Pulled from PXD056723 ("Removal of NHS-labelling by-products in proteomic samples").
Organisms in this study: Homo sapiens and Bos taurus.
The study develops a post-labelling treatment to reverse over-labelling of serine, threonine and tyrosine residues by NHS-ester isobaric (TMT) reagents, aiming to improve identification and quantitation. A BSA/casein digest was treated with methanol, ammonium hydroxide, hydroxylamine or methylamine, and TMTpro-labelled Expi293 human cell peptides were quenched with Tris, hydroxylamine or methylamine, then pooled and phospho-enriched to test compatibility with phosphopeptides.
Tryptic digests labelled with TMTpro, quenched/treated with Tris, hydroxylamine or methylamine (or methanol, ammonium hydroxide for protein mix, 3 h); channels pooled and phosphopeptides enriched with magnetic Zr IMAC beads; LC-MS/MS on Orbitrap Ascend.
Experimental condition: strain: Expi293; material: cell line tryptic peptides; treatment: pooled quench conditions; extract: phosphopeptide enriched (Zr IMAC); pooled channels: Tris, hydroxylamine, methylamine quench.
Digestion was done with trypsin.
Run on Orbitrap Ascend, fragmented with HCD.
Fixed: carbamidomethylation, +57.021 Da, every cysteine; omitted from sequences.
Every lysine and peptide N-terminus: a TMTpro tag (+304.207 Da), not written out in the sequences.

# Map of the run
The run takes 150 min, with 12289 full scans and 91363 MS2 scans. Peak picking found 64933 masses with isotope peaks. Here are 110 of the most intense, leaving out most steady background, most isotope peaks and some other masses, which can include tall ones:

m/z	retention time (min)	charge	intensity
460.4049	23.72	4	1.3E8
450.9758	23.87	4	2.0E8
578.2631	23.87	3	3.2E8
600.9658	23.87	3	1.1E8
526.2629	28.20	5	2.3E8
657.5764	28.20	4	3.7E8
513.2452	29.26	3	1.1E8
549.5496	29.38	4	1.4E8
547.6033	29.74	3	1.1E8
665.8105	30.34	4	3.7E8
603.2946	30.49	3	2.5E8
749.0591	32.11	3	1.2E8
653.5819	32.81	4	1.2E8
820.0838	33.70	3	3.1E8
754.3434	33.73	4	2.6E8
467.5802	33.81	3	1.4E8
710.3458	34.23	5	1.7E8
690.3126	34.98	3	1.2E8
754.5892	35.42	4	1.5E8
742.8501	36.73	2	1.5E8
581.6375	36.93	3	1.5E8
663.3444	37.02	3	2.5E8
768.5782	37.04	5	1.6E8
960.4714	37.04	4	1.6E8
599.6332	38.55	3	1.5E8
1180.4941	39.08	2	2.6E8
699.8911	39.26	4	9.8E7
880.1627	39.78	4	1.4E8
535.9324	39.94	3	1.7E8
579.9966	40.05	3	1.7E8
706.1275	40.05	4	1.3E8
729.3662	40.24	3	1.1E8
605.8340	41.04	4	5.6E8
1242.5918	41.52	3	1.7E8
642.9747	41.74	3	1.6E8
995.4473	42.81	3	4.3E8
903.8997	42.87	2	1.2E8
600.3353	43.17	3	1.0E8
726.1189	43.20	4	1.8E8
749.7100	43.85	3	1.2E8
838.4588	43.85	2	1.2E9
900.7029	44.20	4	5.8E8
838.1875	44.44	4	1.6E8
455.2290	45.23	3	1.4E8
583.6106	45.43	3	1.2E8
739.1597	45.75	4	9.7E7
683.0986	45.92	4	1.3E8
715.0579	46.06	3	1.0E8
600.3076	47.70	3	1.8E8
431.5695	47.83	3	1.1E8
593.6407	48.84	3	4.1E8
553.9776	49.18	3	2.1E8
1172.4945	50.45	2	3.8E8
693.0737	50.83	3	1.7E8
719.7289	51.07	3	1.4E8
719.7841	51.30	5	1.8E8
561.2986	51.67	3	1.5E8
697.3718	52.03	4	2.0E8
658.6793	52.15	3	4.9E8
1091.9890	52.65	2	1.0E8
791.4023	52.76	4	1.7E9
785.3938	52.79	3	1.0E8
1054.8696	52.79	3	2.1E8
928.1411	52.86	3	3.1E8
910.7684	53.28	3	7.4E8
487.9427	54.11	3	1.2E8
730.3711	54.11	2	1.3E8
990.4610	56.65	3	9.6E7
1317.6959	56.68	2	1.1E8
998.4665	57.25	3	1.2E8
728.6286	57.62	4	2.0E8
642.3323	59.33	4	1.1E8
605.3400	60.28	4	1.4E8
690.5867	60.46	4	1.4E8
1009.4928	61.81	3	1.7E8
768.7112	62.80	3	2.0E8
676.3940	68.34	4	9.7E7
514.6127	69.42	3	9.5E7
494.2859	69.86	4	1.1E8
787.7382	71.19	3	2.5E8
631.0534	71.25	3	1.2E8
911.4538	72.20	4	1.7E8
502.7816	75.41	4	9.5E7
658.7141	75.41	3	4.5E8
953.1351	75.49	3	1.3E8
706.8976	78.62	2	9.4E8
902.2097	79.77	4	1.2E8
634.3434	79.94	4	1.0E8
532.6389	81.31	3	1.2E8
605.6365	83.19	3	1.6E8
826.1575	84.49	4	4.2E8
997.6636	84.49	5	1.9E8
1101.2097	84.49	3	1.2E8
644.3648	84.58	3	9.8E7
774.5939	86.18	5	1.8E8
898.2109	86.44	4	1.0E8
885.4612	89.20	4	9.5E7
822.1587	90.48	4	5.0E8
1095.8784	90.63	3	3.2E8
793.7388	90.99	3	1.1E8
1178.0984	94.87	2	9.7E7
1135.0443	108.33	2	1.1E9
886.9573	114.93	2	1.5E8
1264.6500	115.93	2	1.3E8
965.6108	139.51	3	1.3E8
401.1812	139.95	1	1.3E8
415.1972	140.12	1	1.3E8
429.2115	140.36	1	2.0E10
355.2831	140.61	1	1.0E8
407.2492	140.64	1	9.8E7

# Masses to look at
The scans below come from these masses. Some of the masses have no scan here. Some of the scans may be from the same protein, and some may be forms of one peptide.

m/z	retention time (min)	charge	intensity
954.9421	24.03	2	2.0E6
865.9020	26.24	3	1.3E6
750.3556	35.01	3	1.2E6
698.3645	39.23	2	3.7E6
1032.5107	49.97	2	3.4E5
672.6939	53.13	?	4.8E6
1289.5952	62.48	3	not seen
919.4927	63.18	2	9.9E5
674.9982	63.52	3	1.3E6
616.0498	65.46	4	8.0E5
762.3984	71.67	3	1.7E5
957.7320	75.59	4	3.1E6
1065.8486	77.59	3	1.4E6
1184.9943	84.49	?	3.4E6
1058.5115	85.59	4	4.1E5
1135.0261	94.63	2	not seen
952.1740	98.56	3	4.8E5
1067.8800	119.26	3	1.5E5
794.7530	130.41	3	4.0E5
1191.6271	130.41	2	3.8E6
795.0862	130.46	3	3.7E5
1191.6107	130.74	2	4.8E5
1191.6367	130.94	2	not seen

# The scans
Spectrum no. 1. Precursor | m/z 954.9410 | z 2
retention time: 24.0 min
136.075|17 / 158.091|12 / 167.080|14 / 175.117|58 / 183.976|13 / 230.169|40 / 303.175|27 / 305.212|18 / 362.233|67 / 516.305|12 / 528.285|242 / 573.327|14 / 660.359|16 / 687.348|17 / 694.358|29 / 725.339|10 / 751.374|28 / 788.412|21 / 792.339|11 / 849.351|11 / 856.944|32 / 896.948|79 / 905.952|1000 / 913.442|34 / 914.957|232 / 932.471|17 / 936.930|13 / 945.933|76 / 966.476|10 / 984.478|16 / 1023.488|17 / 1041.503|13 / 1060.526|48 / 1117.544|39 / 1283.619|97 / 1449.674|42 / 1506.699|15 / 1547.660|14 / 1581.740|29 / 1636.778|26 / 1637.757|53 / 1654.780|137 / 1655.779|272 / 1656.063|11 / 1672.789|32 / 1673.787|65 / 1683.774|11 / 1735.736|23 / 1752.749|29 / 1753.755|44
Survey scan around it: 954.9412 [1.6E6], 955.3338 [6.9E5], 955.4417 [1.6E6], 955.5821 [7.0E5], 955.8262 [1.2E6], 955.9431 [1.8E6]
Fragment annotation:
y1 +R: 175.12
y3 +GA: 303.18
y5 +PQ: 528.29
y7 +PS[+79.9663]: 792.34
y8 +G: 849.35
y16: 1547.66
b1 +G: 362.23
b3 +PG: 516.31
b4 +G: 573.33
b5 +S: 660.36
b6 +Q: 788.41
b8 +GS: 932.47
b9 +Q: 1060.53
b10 +G: 1117.54
y1-17: 158.09
y7-98: 694.36
y8-98: 751.37
y10-98: 966.48
y11-98: 1023.49
y16-98: 1449.67
y16-98^2+: 725.34
b12-98: 1283.62
b16-98: 1636.78
precursor-98^2+: 905.95
precursor-18^2+: 945.93
tag ion: 305.21
Peptide: GPGGSQGSQGPS[+79.9663]PQGAR
Chance of being right: 99%

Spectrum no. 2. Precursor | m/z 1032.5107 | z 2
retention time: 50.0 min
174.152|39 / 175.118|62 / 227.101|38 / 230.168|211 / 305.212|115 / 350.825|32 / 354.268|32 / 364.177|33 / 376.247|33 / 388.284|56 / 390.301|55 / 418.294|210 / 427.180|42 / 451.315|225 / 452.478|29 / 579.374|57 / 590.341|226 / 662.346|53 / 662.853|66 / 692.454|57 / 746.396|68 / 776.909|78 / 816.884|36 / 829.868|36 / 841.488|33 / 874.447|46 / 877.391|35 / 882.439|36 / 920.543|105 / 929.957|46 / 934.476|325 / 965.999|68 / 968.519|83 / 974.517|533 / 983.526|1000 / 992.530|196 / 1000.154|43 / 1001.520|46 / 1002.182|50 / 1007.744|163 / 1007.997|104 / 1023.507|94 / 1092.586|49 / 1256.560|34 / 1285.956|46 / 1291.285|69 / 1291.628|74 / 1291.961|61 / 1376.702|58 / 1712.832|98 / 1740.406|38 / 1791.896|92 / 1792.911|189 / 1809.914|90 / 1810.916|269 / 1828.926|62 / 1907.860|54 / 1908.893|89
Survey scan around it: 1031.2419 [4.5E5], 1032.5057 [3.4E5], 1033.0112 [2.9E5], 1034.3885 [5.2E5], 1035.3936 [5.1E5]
Fragment annotation:
y1 +K: 451.32
y2 +Q: 579.37
y3 +L: 692.45
y5 +NN: 920.54
y7 +GD: 1092.59
b1 +I: 418.29
b3 +GD: 590.34
y10-98: 1376.70
b5-98: 746.40
b6-98: 874.45
a1: 390.30
precursor-98^2+: 983.53
precursor-18^2+: 1023.51
tag ion: 305.21
Peptide: IGDSS[+79.9663]QGDNNLQK
Chance of being right: 50%
Not ruled out: IGDS[+79.9663]SQGDNNLQK (45%)

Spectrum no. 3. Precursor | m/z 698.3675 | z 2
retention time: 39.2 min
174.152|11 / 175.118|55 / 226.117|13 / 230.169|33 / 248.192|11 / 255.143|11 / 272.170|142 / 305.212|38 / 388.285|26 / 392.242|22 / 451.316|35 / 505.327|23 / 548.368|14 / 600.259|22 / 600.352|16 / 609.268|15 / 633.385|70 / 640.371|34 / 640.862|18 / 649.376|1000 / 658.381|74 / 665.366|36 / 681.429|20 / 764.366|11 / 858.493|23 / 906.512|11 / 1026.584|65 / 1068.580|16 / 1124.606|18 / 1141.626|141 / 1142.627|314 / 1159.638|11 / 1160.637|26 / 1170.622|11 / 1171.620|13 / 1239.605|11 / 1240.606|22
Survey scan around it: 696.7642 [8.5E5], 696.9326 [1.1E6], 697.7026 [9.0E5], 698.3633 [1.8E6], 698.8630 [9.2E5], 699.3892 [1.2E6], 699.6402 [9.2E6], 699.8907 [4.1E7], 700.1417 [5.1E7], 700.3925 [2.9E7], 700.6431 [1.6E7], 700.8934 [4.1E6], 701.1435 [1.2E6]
Fragment annotation:
y1 +R: 175.12
y2 +P: 272.17
b1 +S: 392.24
b2 +I: 505.33
b3 +Q: 633.39
b5 +PQ: 858.49
y2-17: 255.14
y6-98: 665.37
y8-98: 906.51
b7-98: 1026.58
precursor-98^2+: 649.38
internal QP: 226.12
tag ion: 305.21
Peptide: SIQPQVS[+79.9663]PR
Chance of being right: 99%

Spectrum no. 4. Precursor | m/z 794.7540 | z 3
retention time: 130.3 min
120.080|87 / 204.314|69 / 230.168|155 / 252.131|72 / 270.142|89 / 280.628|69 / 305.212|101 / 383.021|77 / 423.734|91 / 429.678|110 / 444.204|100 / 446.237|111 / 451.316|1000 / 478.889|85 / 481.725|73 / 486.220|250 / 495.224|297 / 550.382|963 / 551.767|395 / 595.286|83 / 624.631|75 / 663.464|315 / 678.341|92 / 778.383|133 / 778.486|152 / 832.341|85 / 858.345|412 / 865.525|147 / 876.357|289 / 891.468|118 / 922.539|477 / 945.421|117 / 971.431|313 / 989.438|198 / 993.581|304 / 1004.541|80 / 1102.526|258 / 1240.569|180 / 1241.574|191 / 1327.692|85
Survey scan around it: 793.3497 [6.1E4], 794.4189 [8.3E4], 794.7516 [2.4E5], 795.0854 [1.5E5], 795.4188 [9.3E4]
Fragment annotation:
y1 +K: 451.32
y2 +V: 550.38
y3 +I: 663.46
y4 +D: 778.49
y5 +S: 865.53
y6 +G: 922.54
y7 +A: 993.58
b5: 876.36
b6 +I: 989.44
b7 +L: 1102.53
b5-98: 778.38
b5-18: 858.35
b6-98: 891.47
b6-18: 971.43
b7-98: 1004.54
tag ion: 305.21
Peptide: SSS[+79.9663]ETILSSLAGSDIVK
Chance of being right: 40%
Not ruled out: SS[+79.9663]SETILSSLAGSDIVK (35%); S[+79.9663]SSETILSSLAGSDIVK (20%)

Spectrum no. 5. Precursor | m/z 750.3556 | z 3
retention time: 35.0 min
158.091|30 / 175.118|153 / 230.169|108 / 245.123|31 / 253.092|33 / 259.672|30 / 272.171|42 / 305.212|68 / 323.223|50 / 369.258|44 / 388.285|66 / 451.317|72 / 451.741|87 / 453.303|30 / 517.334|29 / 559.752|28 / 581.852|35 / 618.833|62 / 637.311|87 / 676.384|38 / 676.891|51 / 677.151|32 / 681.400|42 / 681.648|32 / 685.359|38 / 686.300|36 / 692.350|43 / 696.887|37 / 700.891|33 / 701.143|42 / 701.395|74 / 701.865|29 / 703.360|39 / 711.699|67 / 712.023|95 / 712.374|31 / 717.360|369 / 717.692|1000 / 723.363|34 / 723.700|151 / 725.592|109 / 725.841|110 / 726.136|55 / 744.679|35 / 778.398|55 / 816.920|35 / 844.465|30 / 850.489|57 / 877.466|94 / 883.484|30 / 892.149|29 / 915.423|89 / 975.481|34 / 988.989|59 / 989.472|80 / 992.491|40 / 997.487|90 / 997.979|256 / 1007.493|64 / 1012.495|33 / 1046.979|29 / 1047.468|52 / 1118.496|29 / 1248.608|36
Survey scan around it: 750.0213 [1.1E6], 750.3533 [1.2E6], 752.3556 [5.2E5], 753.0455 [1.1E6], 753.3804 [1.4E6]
Fragment annotation:
y1 +R: 175.12
y7: 778.40
y8 +V: 877.47
y9 +D: 992.49
y11 +QQ: 1248.61
b2^2+ +GR: 259.67
b8^2+: 686.30
y1-17: 158.09
y2-17: 245.12
b5-98^2+: 451.74
b8-98^2+: 637.31
precursor-98^3+: 717.36
tag ion: 305.21
precursor-98^3+ isotope: 717.69
Peptide: GRWES[+79.9663]QQDVSQTTVSR with an M+1 precursor
Chance of being right: 90%

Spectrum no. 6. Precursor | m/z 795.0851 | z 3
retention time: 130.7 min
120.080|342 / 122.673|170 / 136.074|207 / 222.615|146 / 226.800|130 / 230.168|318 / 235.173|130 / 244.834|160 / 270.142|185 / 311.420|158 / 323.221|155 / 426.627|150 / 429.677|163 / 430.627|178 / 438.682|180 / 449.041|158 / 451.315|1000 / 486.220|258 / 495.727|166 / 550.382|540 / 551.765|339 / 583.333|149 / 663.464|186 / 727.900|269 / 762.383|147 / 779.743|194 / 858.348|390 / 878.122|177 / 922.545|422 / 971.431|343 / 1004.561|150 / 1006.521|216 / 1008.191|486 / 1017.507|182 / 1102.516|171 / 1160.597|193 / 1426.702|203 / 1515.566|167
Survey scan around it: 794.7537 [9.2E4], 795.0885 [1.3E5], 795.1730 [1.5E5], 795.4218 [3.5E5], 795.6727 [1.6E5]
Fragment annotation:
y1 +K: 451.32
y2 +V: 550.38
y3 +I: 663.46
y6 +GSD: 922.55
b7: 1102.52
b5-18: 858.35
b6-18: 971.43
Peptide: S[+79.9663]SSETILSSLAGSDIVK with an M+1 precursor
Chance of being right: 30%
Not ruled out: SSS[+79.9663]ETILSSLAGSDIVK with an M+1 precursor (30%); SS[+79.9663]SETILSSLAGSDIVK with an M+1 precursor (25%)

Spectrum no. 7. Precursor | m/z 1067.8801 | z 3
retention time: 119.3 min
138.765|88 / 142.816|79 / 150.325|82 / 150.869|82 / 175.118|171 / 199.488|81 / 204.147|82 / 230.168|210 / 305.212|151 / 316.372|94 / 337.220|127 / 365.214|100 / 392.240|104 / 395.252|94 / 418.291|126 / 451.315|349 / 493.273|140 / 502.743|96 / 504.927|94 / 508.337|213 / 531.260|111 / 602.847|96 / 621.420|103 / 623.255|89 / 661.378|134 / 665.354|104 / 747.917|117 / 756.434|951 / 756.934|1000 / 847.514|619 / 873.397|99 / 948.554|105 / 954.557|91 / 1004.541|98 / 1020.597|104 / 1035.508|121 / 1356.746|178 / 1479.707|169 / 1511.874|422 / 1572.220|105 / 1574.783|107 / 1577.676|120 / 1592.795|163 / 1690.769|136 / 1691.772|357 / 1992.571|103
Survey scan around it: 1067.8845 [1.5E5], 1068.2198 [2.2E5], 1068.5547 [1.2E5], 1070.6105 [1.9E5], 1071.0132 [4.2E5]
Fragment annotation:
y1 +K: 451.32
y2 +G: 508.34
y3 +L: 621.42
y5 +PE: 847.51
y6 +T: 948.55
y12: 1511.87
y12^2+: 756.43
b1 +S: 392.24
b5: 873.40
b13: 1577.68
b14 +L: 1690.77
y12-17^2+: 747.92
b4-98: 661.38
b13-98: 1479.71
b14-98: 1592.80
internal LPPG: 365.21
internal PPGLQ: 493.27
tag ion: 305.21
y12^2+ isotope: 756.93
Peptide: SSS[+79.9663]LNSTDSGSGLLPPGLQATPELGK
Chance of being right: 45%
Not ruled out: SS[+79.9663]SLNSTDSGSGLLPPGLQATPELGK (35%)

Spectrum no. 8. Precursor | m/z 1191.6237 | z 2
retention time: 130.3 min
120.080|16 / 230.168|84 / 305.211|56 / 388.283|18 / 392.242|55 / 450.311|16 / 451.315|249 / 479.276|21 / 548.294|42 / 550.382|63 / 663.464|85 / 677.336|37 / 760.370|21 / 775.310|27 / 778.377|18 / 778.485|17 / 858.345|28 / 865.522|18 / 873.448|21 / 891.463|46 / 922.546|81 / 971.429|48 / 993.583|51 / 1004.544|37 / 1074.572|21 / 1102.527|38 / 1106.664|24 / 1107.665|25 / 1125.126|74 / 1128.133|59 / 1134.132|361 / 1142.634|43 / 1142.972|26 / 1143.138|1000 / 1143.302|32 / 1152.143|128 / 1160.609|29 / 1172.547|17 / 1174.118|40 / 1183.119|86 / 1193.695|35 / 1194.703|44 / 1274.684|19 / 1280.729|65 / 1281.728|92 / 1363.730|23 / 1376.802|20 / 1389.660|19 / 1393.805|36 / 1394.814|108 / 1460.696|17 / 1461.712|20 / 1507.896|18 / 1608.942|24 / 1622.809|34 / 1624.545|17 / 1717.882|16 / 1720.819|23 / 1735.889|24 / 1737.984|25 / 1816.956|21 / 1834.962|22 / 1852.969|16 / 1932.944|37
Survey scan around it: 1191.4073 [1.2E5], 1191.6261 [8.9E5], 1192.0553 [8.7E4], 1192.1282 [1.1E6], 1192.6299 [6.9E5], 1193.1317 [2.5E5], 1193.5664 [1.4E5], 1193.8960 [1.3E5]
Fragment annotation:
y1 +K: 451.32
y2 +V: 550.38
y3 +I: 663.46
y4 +D: 778.49
y5 +S: 865.52
y6 +G: 922.55
y7 +A: 993.58
y8 +L: 1106.66
y9 +S: 1193.70
y10 +S: 1280.73
y11 +L: 1393.81
b1 +S: 392.24
b2 +S: 479.28
b4 +S[+79.9663]E: 775.31
b7 +TIL: 1102.53
b10 +SSL: 1389.66
b11 +A: 1460.70
b3-98: 548.29
b4-98: 677.34
b5-98: 778.38
b5-18: 858.35
b6-98: 891.46
b6-18: 971.43
b7-98: 1004.54
precursor-98^2+: 1142.63
precursor-17^2+: 1183.12
tag ion: 305.21
y8 isotope: 1107.67
y9 isotope: 1194.70
y10 isotope: 1281.73
Peptide: SSS[+79.9663]ETILSSLAGSDIVK
Chance of being right: 95%

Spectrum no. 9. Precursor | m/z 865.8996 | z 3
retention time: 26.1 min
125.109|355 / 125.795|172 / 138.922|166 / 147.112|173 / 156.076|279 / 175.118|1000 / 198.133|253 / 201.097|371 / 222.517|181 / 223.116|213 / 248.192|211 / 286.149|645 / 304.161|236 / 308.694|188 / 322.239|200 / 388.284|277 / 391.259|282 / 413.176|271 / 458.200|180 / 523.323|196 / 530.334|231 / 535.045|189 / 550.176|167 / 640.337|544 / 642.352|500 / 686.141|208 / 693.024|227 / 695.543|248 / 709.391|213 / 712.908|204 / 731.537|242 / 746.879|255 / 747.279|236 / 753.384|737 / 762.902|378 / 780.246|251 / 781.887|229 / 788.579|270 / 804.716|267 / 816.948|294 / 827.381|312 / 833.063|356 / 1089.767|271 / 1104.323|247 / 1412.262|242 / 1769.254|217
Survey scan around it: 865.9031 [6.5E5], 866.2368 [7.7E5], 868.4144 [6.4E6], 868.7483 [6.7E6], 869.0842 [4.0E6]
Fragment annotation: no assignments
Peptide: no reliable match

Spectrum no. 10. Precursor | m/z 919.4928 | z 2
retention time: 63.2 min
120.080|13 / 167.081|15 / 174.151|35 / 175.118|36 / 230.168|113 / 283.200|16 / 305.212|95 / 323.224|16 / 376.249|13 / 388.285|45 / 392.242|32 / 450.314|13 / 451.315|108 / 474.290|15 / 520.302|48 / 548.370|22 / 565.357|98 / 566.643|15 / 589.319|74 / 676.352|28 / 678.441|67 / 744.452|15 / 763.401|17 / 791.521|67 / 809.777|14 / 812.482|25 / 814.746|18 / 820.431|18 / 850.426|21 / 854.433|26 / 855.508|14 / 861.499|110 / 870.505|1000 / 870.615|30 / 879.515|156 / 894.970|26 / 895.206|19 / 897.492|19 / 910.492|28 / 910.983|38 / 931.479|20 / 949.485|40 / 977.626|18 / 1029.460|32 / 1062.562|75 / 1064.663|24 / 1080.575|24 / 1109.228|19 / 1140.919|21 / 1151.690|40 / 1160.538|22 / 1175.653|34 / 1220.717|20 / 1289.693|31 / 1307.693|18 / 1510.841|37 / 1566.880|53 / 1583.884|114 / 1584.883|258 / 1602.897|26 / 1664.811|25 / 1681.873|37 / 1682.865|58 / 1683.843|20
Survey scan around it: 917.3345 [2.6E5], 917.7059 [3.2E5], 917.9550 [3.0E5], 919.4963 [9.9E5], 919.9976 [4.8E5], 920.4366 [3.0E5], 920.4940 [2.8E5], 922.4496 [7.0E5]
Fragment annotation:
y1 +K: 451.32
y2 +N: 565.36
y3 +I: 678.44
y4 +L: 791.52
y6 +SV: 977.63
y7 +S: 1064.66
y8 +S: 1151.69
b1 +S: 392.24
b2 +Q: 520.30
b8: 1160.54
y9-98: 1220.72
b3-98: 589.32
b4-98: 676.35
b6-98: 850.43
b7-98: 949.49
b7-18: 1029.46
b8-98: 1062.56
b9-98: 1175.65
b10-98: 1289.69
precursor-98^2+: 870.51
precursor-18^2+: 910.49
precursor-17^2+: 910.98
tag ion: 305.21
Peptide: SQS[+79.9663]SSSVLINK
Chance of being right: 98%

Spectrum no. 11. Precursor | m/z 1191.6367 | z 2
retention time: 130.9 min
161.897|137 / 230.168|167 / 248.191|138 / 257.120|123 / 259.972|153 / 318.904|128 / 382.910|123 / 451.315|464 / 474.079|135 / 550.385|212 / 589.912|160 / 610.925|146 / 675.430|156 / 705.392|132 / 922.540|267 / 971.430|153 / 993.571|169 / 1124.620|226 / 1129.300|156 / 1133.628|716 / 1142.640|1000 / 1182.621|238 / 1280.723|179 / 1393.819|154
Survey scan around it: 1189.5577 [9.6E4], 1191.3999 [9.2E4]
Fragment annotation:
y1 +K: 451.32
y2 +V: 550.39
y6: 922.54
y7 +A: 993.57
y10 +SSL: 1280.72
y11 +L: 1393.82
b6-18: 971.43
precursor-98^2+: 1142.64
precursor-18^2+: 1182.62
Peptide: S[+79.9663]SSETILSSLAGSDIVK
Chance of being right: 30%
Not ruled out: SSS[+79.9663]ETILSSLAGSDIVK (30%); SS[+79.9663]SETILSSLAGSDIVK (25%)

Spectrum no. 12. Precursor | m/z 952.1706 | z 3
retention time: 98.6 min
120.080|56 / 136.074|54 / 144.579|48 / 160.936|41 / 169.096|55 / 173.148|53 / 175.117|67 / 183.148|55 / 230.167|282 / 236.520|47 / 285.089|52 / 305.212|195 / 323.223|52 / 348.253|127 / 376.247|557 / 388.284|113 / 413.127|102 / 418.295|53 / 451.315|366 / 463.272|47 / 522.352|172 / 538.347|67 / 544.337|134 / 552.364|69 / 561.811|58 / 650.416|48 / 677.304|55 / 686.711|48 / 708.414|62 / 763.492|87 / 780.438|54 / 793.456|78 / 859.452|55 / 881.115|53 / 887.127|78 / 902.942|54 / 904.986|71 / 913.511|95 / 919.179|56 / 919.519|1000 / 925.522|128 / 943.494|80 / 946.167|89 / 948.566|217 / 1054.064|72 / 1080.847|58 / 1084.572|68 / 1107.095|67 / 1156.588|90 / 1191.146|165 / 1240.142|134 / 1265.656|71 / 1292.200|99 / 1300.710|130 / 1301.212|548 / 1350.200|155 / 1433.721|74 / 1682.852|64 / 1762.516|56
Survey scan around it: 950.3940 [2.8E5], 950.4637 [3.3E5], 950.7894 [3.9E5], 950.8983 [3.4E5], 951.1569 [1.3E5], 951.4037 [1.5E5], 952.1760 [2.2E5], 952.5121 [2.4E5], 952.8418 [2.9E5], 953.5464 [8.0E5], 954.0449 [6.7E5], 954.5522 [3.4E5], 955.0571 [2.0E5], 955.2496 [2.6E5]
Fragment annotation:
y1 +K: 451.32
y2 +A: 522.35
y3 +Q: 650.42
y4 +L: 763.49
y6 +GQ: 948.57
y21^2+: 1240.14
b1 +A: 376.25
b3 +PA: 544.34
y12-98^2+: 780.44
y19-98^2+: 1107.10
y21-98^2+: 1191.15
b16-98^2+: 904.99
b19-98^2+: 1054.06
a1: 348.25
precursor-98^3+: 919.52
precursor-18^3+: 946.17
internal PA: 169.10
tag ion: 305.21
Peptide: APAPLGTVADS[+79.9663]LRASDGQLQAK
Chance of being right: 45%
Not ruled out: APAPLGTVADSLRAS[+79.9663]DGQLQAK (25%); APAPLGT[+79.9663]VADSLRASDGQLQAK (20%)

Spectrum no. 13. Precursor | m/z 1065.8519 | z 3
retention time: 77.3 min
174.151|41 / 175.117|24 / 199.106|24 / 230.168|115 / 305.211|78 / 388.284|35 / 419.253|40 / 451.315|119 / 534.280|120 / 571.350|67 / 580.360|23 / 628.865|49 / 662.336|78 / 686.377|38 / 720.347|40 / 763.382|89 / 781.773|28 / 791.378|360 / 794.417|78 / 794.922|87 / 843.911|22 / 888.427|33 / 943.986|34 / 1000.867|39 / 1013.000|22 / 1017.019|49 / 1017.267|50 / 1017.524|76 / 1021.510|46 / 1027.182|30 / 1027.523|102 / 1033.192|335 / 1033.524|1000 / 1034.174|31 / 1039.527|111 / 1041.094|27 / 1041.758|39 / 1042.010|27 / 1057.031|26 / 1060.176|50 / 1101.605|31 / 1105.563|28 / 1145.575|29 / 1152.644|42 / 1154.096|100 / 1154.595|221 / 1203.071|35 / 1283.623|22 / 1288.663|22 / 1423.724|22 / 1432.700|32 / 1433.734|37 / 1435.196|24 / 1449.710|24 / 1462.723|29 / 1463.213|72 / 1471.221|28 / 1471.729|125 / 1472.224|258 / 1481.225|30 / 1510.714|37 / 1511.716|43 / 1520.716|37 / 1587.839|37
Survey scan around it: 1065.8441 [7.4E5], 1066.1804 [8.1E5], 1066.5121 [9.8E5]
Fragment annotation:
y1 +K: 451.32
y2 +E: 580.36
y4^2+ +EK: 571.35
y5^2+ +D: 628.87
y6^2+ +D: 686.38
y15^2+: 1203.07
b1 +N: 419.25
b2 +D: 534.28
b3 +Q: 662.34
b4 +E: 791.38
b5 +P: 888.43
b11: 1510.71
y8-98: 1587.84
y8-98^2+: 794.42
y11-98^2+: 943.99
y13-98^2+: 1057.03
y14-98^2+: 1105.56
y15-98^2+: 1154.10
a4: 763.38
precursor-98^3+: 1033.19
precursor-17^3+: 1060.18
tag ion: 305.21
y8-98^2+ isotope: 794.92
precursor-98^3+ isotope: 1033.52
y15-98^2+ isotope: 1154.60
b11 isotope: 1511.72
Peptide: NDQEPPPEALDFS[+79.9663]DDEKEK
Chance of being right: 99%

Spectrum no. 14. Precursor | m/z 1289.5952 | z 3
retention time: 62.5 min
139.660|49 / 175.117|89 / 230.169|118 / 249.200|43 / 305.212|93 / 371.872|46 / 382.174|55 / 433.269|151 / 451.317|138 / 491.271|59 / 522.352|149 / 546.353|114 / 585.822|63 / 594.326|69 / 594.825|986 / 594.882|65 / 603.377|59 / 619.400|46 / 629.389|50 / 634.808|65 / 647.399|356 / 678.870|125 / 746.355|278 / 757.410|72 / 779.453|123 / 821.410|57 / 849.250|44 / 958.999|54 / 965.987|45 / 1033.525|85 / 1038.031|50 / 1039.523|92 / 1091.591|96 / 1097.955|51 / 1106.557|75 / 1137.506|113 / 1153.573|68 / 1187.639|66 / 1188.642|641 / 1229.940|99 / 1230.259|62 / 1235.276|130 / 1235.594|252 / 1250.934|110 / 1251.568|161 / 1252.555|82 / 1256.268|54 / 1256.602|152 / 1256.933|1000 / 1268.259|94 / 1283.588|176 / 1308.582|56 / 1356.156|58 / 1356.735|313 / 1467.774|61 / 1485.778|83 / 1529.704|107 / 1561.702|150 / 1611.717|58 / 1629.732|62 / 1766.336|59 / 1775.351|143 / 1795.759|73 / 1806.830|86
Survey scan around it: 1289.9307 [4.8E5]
Fragment annotation: no assignments
Peptide: none found

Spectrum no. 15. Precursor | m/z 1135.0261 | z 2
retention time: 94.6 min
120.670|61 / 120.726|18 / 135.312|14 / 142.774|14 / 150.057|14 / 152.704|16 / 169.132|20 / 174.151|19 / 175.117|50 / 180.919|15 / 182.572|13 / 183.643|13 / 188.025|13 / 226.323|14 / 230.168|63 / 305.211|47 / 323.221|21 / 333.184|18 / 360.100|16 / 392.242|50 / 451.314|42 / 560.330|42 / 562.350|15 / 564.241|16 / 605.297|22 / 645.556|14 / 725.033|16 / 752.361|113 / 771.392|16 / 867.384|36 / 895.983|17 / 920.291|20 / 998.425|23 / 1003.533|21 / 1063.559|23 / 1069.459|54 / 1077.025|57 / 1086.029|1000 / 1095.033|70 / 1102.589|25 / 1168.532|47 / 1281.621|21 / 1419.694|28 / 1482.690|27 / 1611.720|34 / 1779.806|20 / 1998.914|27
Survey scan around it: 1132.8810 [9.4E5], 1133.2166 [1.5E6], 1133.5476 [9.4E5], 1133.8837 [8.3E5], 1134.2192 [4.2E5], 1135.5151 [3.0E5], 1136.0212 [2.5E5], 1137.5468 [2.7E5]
Fragment annotation:
y1 +R: 175.12
y3 +TG: 333.18
y6 +SGQ: 605.30
y7 +F: 752.36
y8 +D: 867.38
y9 +M: 998.43
y10 +A: 1069.46
y11 +V: 1168.53
y12 +L: 1281.62
y14 +NS: 1482.69
y15 +E: 1611.72
b1 +S: 392.24
y17-98: 1779.81
b3-98: 560.33
b7-98: 1003.53
b8-98: 1102.59
b11-98: 1419.69
precursor-98^2+: 1086.03
tag ion: 305.21
Peptide: SVS[+79.9663]ENSLVAMDFSGQTGR
Chance of being right: 98%

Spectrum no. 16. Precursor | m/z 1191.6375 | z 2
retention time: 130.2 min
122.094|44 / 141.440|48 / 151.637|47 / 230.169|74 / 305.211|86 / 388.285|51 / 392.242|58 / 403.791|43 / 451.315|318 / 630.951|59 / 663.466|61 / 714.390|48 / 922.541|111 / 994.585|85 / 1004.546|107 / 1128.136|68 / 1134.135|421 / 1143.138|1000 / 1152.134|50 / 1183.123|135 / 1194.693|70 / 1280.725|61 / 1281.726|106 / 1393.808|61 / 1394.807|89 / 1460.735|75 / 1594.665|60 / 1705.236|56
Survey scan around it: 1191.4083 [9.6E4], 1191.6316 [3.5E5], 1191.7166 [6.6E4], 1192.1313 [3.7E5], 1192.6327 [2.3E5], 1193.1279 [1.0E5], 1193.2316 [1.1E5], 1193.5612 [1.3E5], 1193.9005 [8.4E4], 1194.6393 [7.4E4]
Fragment annotation:
y1 +K: 451.32
y3 +IV: 663.47
y6 +GSD: 922.54
y10: 1280.73
y11 +L: 1393.81
b1 +S: 392.24
b7-98: 1004.55
tag ion: 305.21
y11 isotope: 1394.81
Peptide: SSS[+79.9663]ETILSSLAGSDIVK
Chance of being right: 40%
Not ruled out: SS[+79.9663]SETILSSLAGSDIVK (35%); SSSET[+79.9663]ILSSLAGSDIVK (10%)

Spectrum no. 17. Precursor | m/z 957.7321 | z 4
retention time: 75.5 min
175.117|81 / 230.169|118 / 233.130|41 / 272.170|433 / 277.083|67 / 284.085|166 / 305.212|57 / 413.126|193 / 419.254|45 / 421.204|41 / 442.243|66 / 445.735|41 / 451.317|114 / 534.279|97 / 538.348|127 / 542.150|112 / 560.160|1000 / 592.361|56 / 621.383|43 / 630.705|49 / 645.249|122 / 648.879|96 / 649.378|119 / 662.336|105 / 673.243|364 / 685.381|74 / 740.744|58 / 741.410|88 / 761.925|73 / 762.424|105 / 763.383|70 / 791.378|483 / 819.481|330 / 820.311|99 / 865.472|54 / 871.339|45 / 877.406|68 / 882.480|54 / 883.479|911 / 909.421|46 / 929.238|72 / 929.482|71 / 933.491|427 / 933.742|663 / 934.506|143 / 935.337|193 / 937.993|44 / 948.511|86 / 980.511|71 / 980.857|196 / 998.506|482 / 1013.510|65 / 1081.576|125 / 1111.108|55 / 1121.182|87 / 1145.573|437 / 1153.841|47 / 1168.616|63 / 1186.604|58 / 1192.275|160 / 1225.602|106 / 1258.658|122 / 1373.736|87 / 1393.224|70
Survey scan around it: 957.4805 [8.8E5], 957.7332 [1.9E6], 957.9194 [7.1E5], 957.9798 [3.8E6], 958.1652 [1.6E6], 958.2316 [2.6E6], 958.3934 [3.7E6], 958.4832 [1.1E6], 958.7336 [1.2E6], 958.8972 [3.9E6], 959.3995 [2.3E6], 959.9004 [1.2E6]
Relative to scan 13, this peptide measures about 632.37 Da heavier. Recurring here: scan 13's b1, b2, b3, b4 and y1.
Fragment annotation:
y1 +K: 451.32
b1 +N: 419.25
b2 +D: 534.28
b3 +Q: 662.34
b4 +E: 791.38
a4: 763.38
tag ion: 305.21
Peptide: NDQEPPPEALDFS[+79.9663]DDEKEKEAK
Chance of being right: 90%

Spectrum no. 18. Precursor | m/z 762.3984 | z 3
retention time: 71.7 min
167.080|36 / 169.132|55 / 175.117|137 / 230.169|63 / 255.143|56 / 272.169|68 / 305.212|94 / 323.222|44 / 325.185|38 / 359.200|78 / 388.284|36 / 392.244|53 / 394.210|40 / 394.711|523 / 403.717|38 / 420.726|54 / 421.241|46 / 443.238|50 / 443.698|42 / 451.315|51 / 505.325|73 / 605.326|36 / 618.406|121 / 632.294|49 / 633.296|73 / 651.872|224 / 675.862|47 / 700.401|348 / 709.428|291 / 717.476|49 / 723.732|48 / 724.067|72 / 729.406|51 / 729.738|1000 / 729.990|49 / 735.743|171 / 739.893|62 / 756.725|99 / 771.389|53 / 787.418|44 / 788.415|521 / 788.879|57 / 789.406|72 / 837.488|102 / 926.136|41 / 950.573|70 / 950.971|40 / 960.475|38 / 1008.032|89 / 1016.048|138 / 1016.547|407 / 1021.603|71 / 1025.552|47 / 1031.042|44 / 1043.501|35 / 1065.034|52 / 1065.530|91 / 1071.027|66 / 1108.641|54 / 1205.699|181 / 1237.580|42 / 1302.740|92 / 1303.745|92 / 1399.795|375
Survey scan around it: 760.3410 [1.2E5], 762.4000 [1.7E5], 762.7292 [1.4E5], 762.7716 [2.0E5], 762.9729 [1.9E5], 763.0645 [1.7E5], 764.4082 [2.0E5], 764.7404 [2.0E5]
Fragment annotation:
y1 +R: 175.12
y2 +P: 272.17
y6: 709.43
y7 +Q: 837.49
y8 +L: 950.57
y9 +A: 1021.60
y10 +S: 1108.64
y11 +P: 1205.70
y12 +P: 1302.74
y12^2+: 651.87
y13 +P: 1399.80
y13^2+: 700.40
b4^2+: 443.70
b11^2+: 788.88
b14^2+ +PVQ: 950.97
y2-17: 255.14
b4-98: 788.42
b4-98^2+: 394.71
b5-98^2+: 443.24
b10-98^2+: 675.86
b11-98^2+: 739.89
precursor-98^3+: 729.74
precursor-17^3+: 756.73
internal QPV: 325.19
tag ion: 305.21
y12 isotope: 1303.75
Peptide: ERES[+79.9663]PPPSALQPVQLPR
Chance of being right: 99%

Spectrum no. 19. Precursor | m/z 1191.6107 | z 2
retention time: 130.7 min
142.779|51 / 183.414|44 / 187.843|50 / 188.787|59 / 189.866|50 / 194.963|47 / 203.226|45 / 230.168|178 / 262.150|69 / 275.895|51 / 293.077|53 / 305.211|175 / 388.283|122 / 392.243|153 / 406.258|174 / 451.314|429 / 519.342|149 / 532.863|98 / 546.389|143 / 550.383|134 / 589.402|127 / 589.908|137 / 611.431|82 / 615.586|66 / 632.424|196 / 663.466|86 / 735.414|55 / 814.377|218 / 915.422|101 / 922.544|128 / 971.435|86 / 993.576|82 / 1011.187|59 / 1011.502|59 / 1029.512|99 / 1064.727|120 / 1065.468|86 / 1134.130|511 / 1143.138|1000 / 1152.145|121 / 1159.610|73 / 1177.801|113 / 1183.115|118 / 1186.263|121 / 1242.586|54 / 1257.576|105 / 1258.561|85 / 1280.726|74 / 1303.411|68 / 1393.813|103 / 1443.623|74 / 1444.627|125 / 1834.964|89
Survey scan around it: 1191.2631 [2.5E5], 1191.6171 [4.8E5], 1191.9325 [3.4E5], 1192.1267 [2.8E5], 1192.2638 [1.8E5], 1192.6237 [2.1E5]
Fragment annotation:
y1 +K: 451.31
y2 +V: 550.38
y3 +I: 663.47
y6 +GSD: 922.54
y7 +A: 993.58
y10 +SSL: 1280.73
y11 +L: 1393.81
b1 +S: 392.24
b6-18: 971.44
precursor-17^2+: 1183.12
tag ion: 305.21
Peptide: SSS[+79.9663]ETILSSLAGSDIVK
Chance of being right: 45%
Not ruled out: SS[+79.9663]SETILSSLAGSDIVK (35%); SSSET[+79.9663]ILSSLAGSDIVK (5%)

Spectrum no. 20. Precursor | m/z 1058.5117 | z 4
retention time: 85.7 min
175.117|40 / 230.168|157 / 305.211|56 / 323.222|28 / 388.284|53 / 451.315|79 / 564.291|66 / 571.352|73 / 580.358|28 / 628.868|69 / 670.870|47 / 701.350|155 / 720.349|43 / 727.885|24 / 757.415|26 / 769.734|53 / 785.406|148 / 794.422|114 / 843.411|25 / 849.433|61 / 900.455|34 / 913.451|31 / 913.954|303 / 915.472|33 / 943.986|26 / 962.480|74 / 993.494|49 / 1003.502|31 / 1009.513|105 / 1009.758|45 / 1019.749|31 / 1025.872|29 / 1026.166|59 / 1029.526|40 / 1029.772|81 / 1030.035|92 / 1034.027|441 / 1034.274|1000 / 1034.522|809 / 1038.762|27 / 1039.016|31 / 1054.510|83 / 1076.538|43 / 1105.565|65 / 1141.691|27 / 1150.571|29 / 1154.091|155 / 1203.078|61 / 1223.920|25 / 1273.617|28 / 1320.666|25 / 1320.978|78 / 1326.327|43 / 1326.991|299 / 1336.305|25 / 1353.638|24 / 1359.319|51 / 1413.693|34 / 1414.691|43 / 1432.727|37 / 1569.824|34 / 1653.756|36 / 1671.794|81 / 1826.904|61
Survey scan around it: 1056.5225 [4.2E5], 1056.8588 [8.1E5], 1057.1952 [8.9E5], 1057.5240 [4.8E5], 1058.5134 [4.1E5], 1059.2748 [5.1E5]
Against scan 13, this peptide measures about 1035.48 Da heavier. Recurring here: that scan's y1, y2, y4^2+, y5^2+ and y15^2+.
Fragment annotation:
y1 +K: 451.32
y2 +E: 580.36
y4 +EK: 1141.69
y4^2+: 571.35
y5^2+ +D: 628.87
y8^2+ +FS[+79.9663]D: 843.41
y15^2+: 1203.08
b3 +GSD: 564.29
b7^2+: 670.87
b8^2+ +N: 727.89
b9^2+ +D: 785.41
b10^2+ +Q: 849.43
b11 +E: 1826.90
b11^2+: 913.95
b12^2+ +P: 962.48
b18^2+: 1273.62
y8-98^2+: 794.42
y11-98^2+: 943.99
y14-98^2+: 1105.57
y15-98^2+: 1154.09
b16-18^2+: 1150.57
precursor-98^4+: 1034.03
tag ion: 305.21
precursor-98^4+ isotope: 1034.27
precursor-98^4+ 2nd isotope: 1034.52
Peptide: GSDASWKNDQEPPPEALDFS[+79.9663]DDEKEK
Chance of being right: 99%

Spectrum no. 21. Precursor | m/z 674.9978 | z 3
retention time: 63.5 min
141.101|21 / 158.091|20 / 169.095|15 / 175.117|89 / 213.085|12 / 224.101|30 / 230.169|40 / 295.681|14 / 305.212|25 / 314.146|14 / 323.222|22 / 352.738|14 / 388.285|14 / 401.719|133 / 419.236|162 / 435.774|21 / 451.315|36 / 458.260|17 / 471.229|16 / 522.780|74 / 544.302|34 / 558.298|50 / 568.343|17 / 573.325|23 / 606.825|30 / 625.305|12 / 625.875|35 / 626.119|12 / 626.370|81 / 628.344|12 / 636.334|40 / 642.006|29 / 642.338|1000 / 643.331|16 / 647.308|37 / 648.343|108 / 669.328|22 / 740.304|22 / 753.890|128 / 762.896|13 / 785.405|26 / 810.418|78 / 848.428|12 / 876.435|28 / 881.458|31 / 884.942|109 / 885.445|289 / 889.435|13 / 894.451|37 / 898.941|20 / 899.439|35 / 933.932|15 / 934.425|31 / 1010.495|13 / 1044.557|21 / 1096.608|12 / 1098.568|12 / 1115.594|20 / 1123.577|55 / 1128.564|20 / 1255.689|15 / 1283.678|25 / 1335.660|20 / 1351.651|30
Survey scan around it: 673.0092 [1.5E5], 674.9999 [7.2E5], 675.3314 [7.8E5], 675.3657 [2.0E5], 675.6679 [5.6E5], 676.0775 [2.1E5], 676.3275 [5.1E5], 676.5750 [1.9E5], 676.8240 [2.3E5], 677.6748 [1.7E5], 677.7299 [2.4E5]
Fragment annotation:
y1 +R: 175.12
y3 +PF: 419.24
y6 +PGS[+79.9663]: 740.30
b2^2+ +ER: 295.68
b4^2+ +PD: 401.72
b5^2+ +L: 458.26
b6 +E: 1044.56
b6^2+: 522.78
b7 +A: 1115.59
b7^2+: 558.30
b8^2+ +P: 606.83
b9 +A: 1283.68
b9^2+: 642.34
y1-17: 158.09
y8-98: 810.42
y9-98: 881.46
y10-98: 1010.50
y11-98: 1123.58
y13-98: 1335.66
b2-17: 573.33
b4-17: 785.41
b7-17: 1098.57
b12-98^2+: 753.89
a9: 1255.69
precursor-17^3+: 669.33
internal AP-28: 141.10
internal AP: 169.10
internal PD: 213.09
tag ion: 305.21
Peptide: ERPDLEAPAPGS[+79.9663]PFR
Chance of being right: 99%

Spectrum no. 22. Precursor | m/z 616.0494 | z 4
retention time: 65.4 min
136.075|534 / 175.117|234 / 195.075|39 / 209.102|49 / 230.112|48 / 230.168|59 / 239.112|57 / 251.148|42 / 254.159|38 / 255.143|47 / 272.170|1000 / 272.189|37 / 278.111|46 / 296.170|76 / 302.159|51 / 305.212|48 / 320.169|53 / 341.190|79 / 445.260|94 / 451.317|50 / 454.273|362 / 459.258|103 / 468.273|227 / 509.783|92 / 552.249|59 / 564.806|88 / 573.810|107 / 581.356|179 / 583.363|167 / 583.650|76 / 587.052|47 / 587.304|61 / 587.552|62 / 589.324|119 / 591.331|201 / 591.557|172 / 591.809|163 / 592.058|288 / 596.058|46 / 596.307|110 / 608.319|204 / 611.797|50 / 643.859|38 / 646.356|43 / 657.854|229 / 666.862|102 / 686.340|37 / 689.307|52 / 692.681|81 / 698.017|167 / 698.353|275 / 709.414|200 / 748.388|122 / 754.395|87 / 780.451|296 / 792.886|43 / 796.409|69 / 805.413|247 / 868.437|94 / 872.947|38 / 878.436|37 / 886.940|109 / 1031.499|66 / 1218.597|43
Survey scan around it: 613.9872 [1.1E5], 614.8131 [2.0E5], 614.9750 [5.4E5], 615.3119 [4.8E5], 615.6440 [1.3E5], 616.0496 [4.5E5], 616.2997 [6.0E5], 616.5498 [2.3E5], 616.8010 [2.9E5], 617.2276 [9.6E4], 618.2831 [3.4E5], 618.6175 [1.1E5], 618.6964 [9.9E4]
Fragment annotation:
y1 +R: 175.12
y2 +P: 272.17
y4 +LS[+79.9663]: 552.25
y5 +H: 689.31
b1 +Y: 468.27
b2 +L: 581.36
b3 +Q: 709.41
b4 +A: 780.45
b5^2+ +H: 459.26
b6^2+ +T: 509.78
b7^2+ +Q: 573.81
b9^2+ +SV: 666.86
b10^2+ +Y: 748.39
b11^2+ +N: 805.41
b12^2+ +Y: 886.94
y2-18: 254.16
y2-17: 255.14
y3-98: 341.19
y4-98: 454.27
y5-98: 591.33
y5-98^2+: 296.17
y6-98: 754.40
y7-98: 868.44
y8-98: 1031.50
b7-18^2+: 564.81
b8-18^2+: 608.32
b9-18^2+: 657.85
b11-18^2+: 796.41
b12-17^2+: 878.44
precursor-98^4+: 591.56
precursor-17^4+: 611.80
internal AH: 209.10
internal TQ: 230.11
internal HT: 239.11
internal HL: 251.15
internal YN: 278.11
Imm-Y: 136.08
tag ion: 305.21
precursor-98^4+ isotope: 591.81
precursor-98^4+ 2nd isotope: 592.06
Peptide: YLQAHTQSVYNYHLS[+79.9663]PR
Chance of being right: 99%

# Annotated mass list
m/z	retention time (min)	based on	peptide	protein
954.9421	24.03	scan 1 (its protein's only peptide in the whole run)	GPGGSQGSQGPS[+79.9663]PQGAR	NSMCE3 (rests on one peptide)
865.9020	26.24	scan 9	no label	-
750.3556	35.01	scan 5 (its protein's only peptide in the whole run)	GRWES[+79.9663]QQDVSQTTVSR with an M+1 precursor	KIF13B (rests on one peptide)
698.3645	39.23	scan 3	SIQPQVS[+79.9663]PR	GRB10
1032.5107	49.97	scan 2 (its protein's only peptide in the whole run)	IGDSS[+79.9663]QGDNNLQK (site uncertain)	UBE3A (rests on one peptide)
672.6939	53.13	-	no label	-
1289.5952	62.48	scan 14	no label	-
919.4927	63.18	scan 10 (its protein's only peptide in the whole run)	SQS[+79.9663]SSSVLINK	PLEKHG1 (rests on one peptide)
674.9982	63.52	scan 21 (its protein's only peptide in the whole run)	ERPDLEAPAPGS[+79.9663]PFR	KIF13B (rests on one peptide)
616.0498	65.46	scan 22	YLQAHTQSVYNYHLS[+79.9663]PR	ERF
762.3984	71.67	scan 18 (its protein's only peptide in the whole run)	ERES[+79.9663]PPPSALQPVQLPR	MYPOP (rests on one peptide)
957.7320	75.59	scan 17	NDQEPPPEALDFS[+79.9663]DDEKEKEAK	NAF1
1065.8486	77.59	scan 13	NDQEPPPEALDFS[+79.9663]DDEKEK	NAF1
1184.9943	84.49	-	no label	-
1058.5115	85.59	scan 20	GSDASWKNDQEPPPEALDFS[+79.9663]DDEKEK	NAF1
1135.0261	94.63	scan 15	SVS[+79.9663]ENSLVAMDFSGQTGR	GRB10
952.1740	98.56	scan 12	APAPLGTVADS[+79.9663]LRASDGQLQAK (site uncertain)	SH2D3A
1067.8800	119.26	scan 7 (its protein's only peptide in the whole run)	SSS[+79.9663]LNSTDSGSGLLPPGLQATPELGK (only a guess)	TECPR2, if the peptide is right (rests on one peptide)
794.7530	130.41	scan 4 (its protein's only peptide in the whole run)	SSS[+79.9663]ETILSSLAGSDIVK (site uncertain)	CDR2 (rests on one peptide)
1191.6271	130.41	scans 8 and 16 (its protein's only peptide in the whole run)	SSS[+79.9663]ETILSSLAGSDIVK	CDR2 (rests on one peptide)
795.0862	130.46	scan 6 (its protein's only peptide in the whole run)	S[+79.9663]SSETILSSLAGSDIVK with an M+1 precursor (site uncertain)	CDR2 (rests on one peptide)
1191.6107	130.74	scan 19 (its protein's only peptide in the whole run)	SSS[+79.9663]ETILSSLAGSDIVK (site uncertain)	CDR2 (rests on one peptide)
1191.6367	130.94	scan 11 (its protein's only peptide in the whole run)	S[+79.9663]SSETILSSLAGSDIVK (site uncertain)	CDR2 (rests on one peptide)

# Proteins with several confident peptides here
- Scans 3 and 15: 2 peptides of Growth factor receptor-bound protein 10 (GRB10, Q13322). These scans cover residues 98-106 and 426-443 of its 594 residues.
- Scans 5 and 21: 2 peptides of Kinesin-like protein KIF13B (KIF13B, Q9NQT8). These scans cover residues 1406-1421 and 1633-1647 of its 1826 residues.
- Scans 13, 17 and 20: 3 peptides of H/ACA ribonucleoprotein complex non-core subunit NAF1 (NAF1, Q96HR8). These scans cover residues 296-324 of its 494 residues.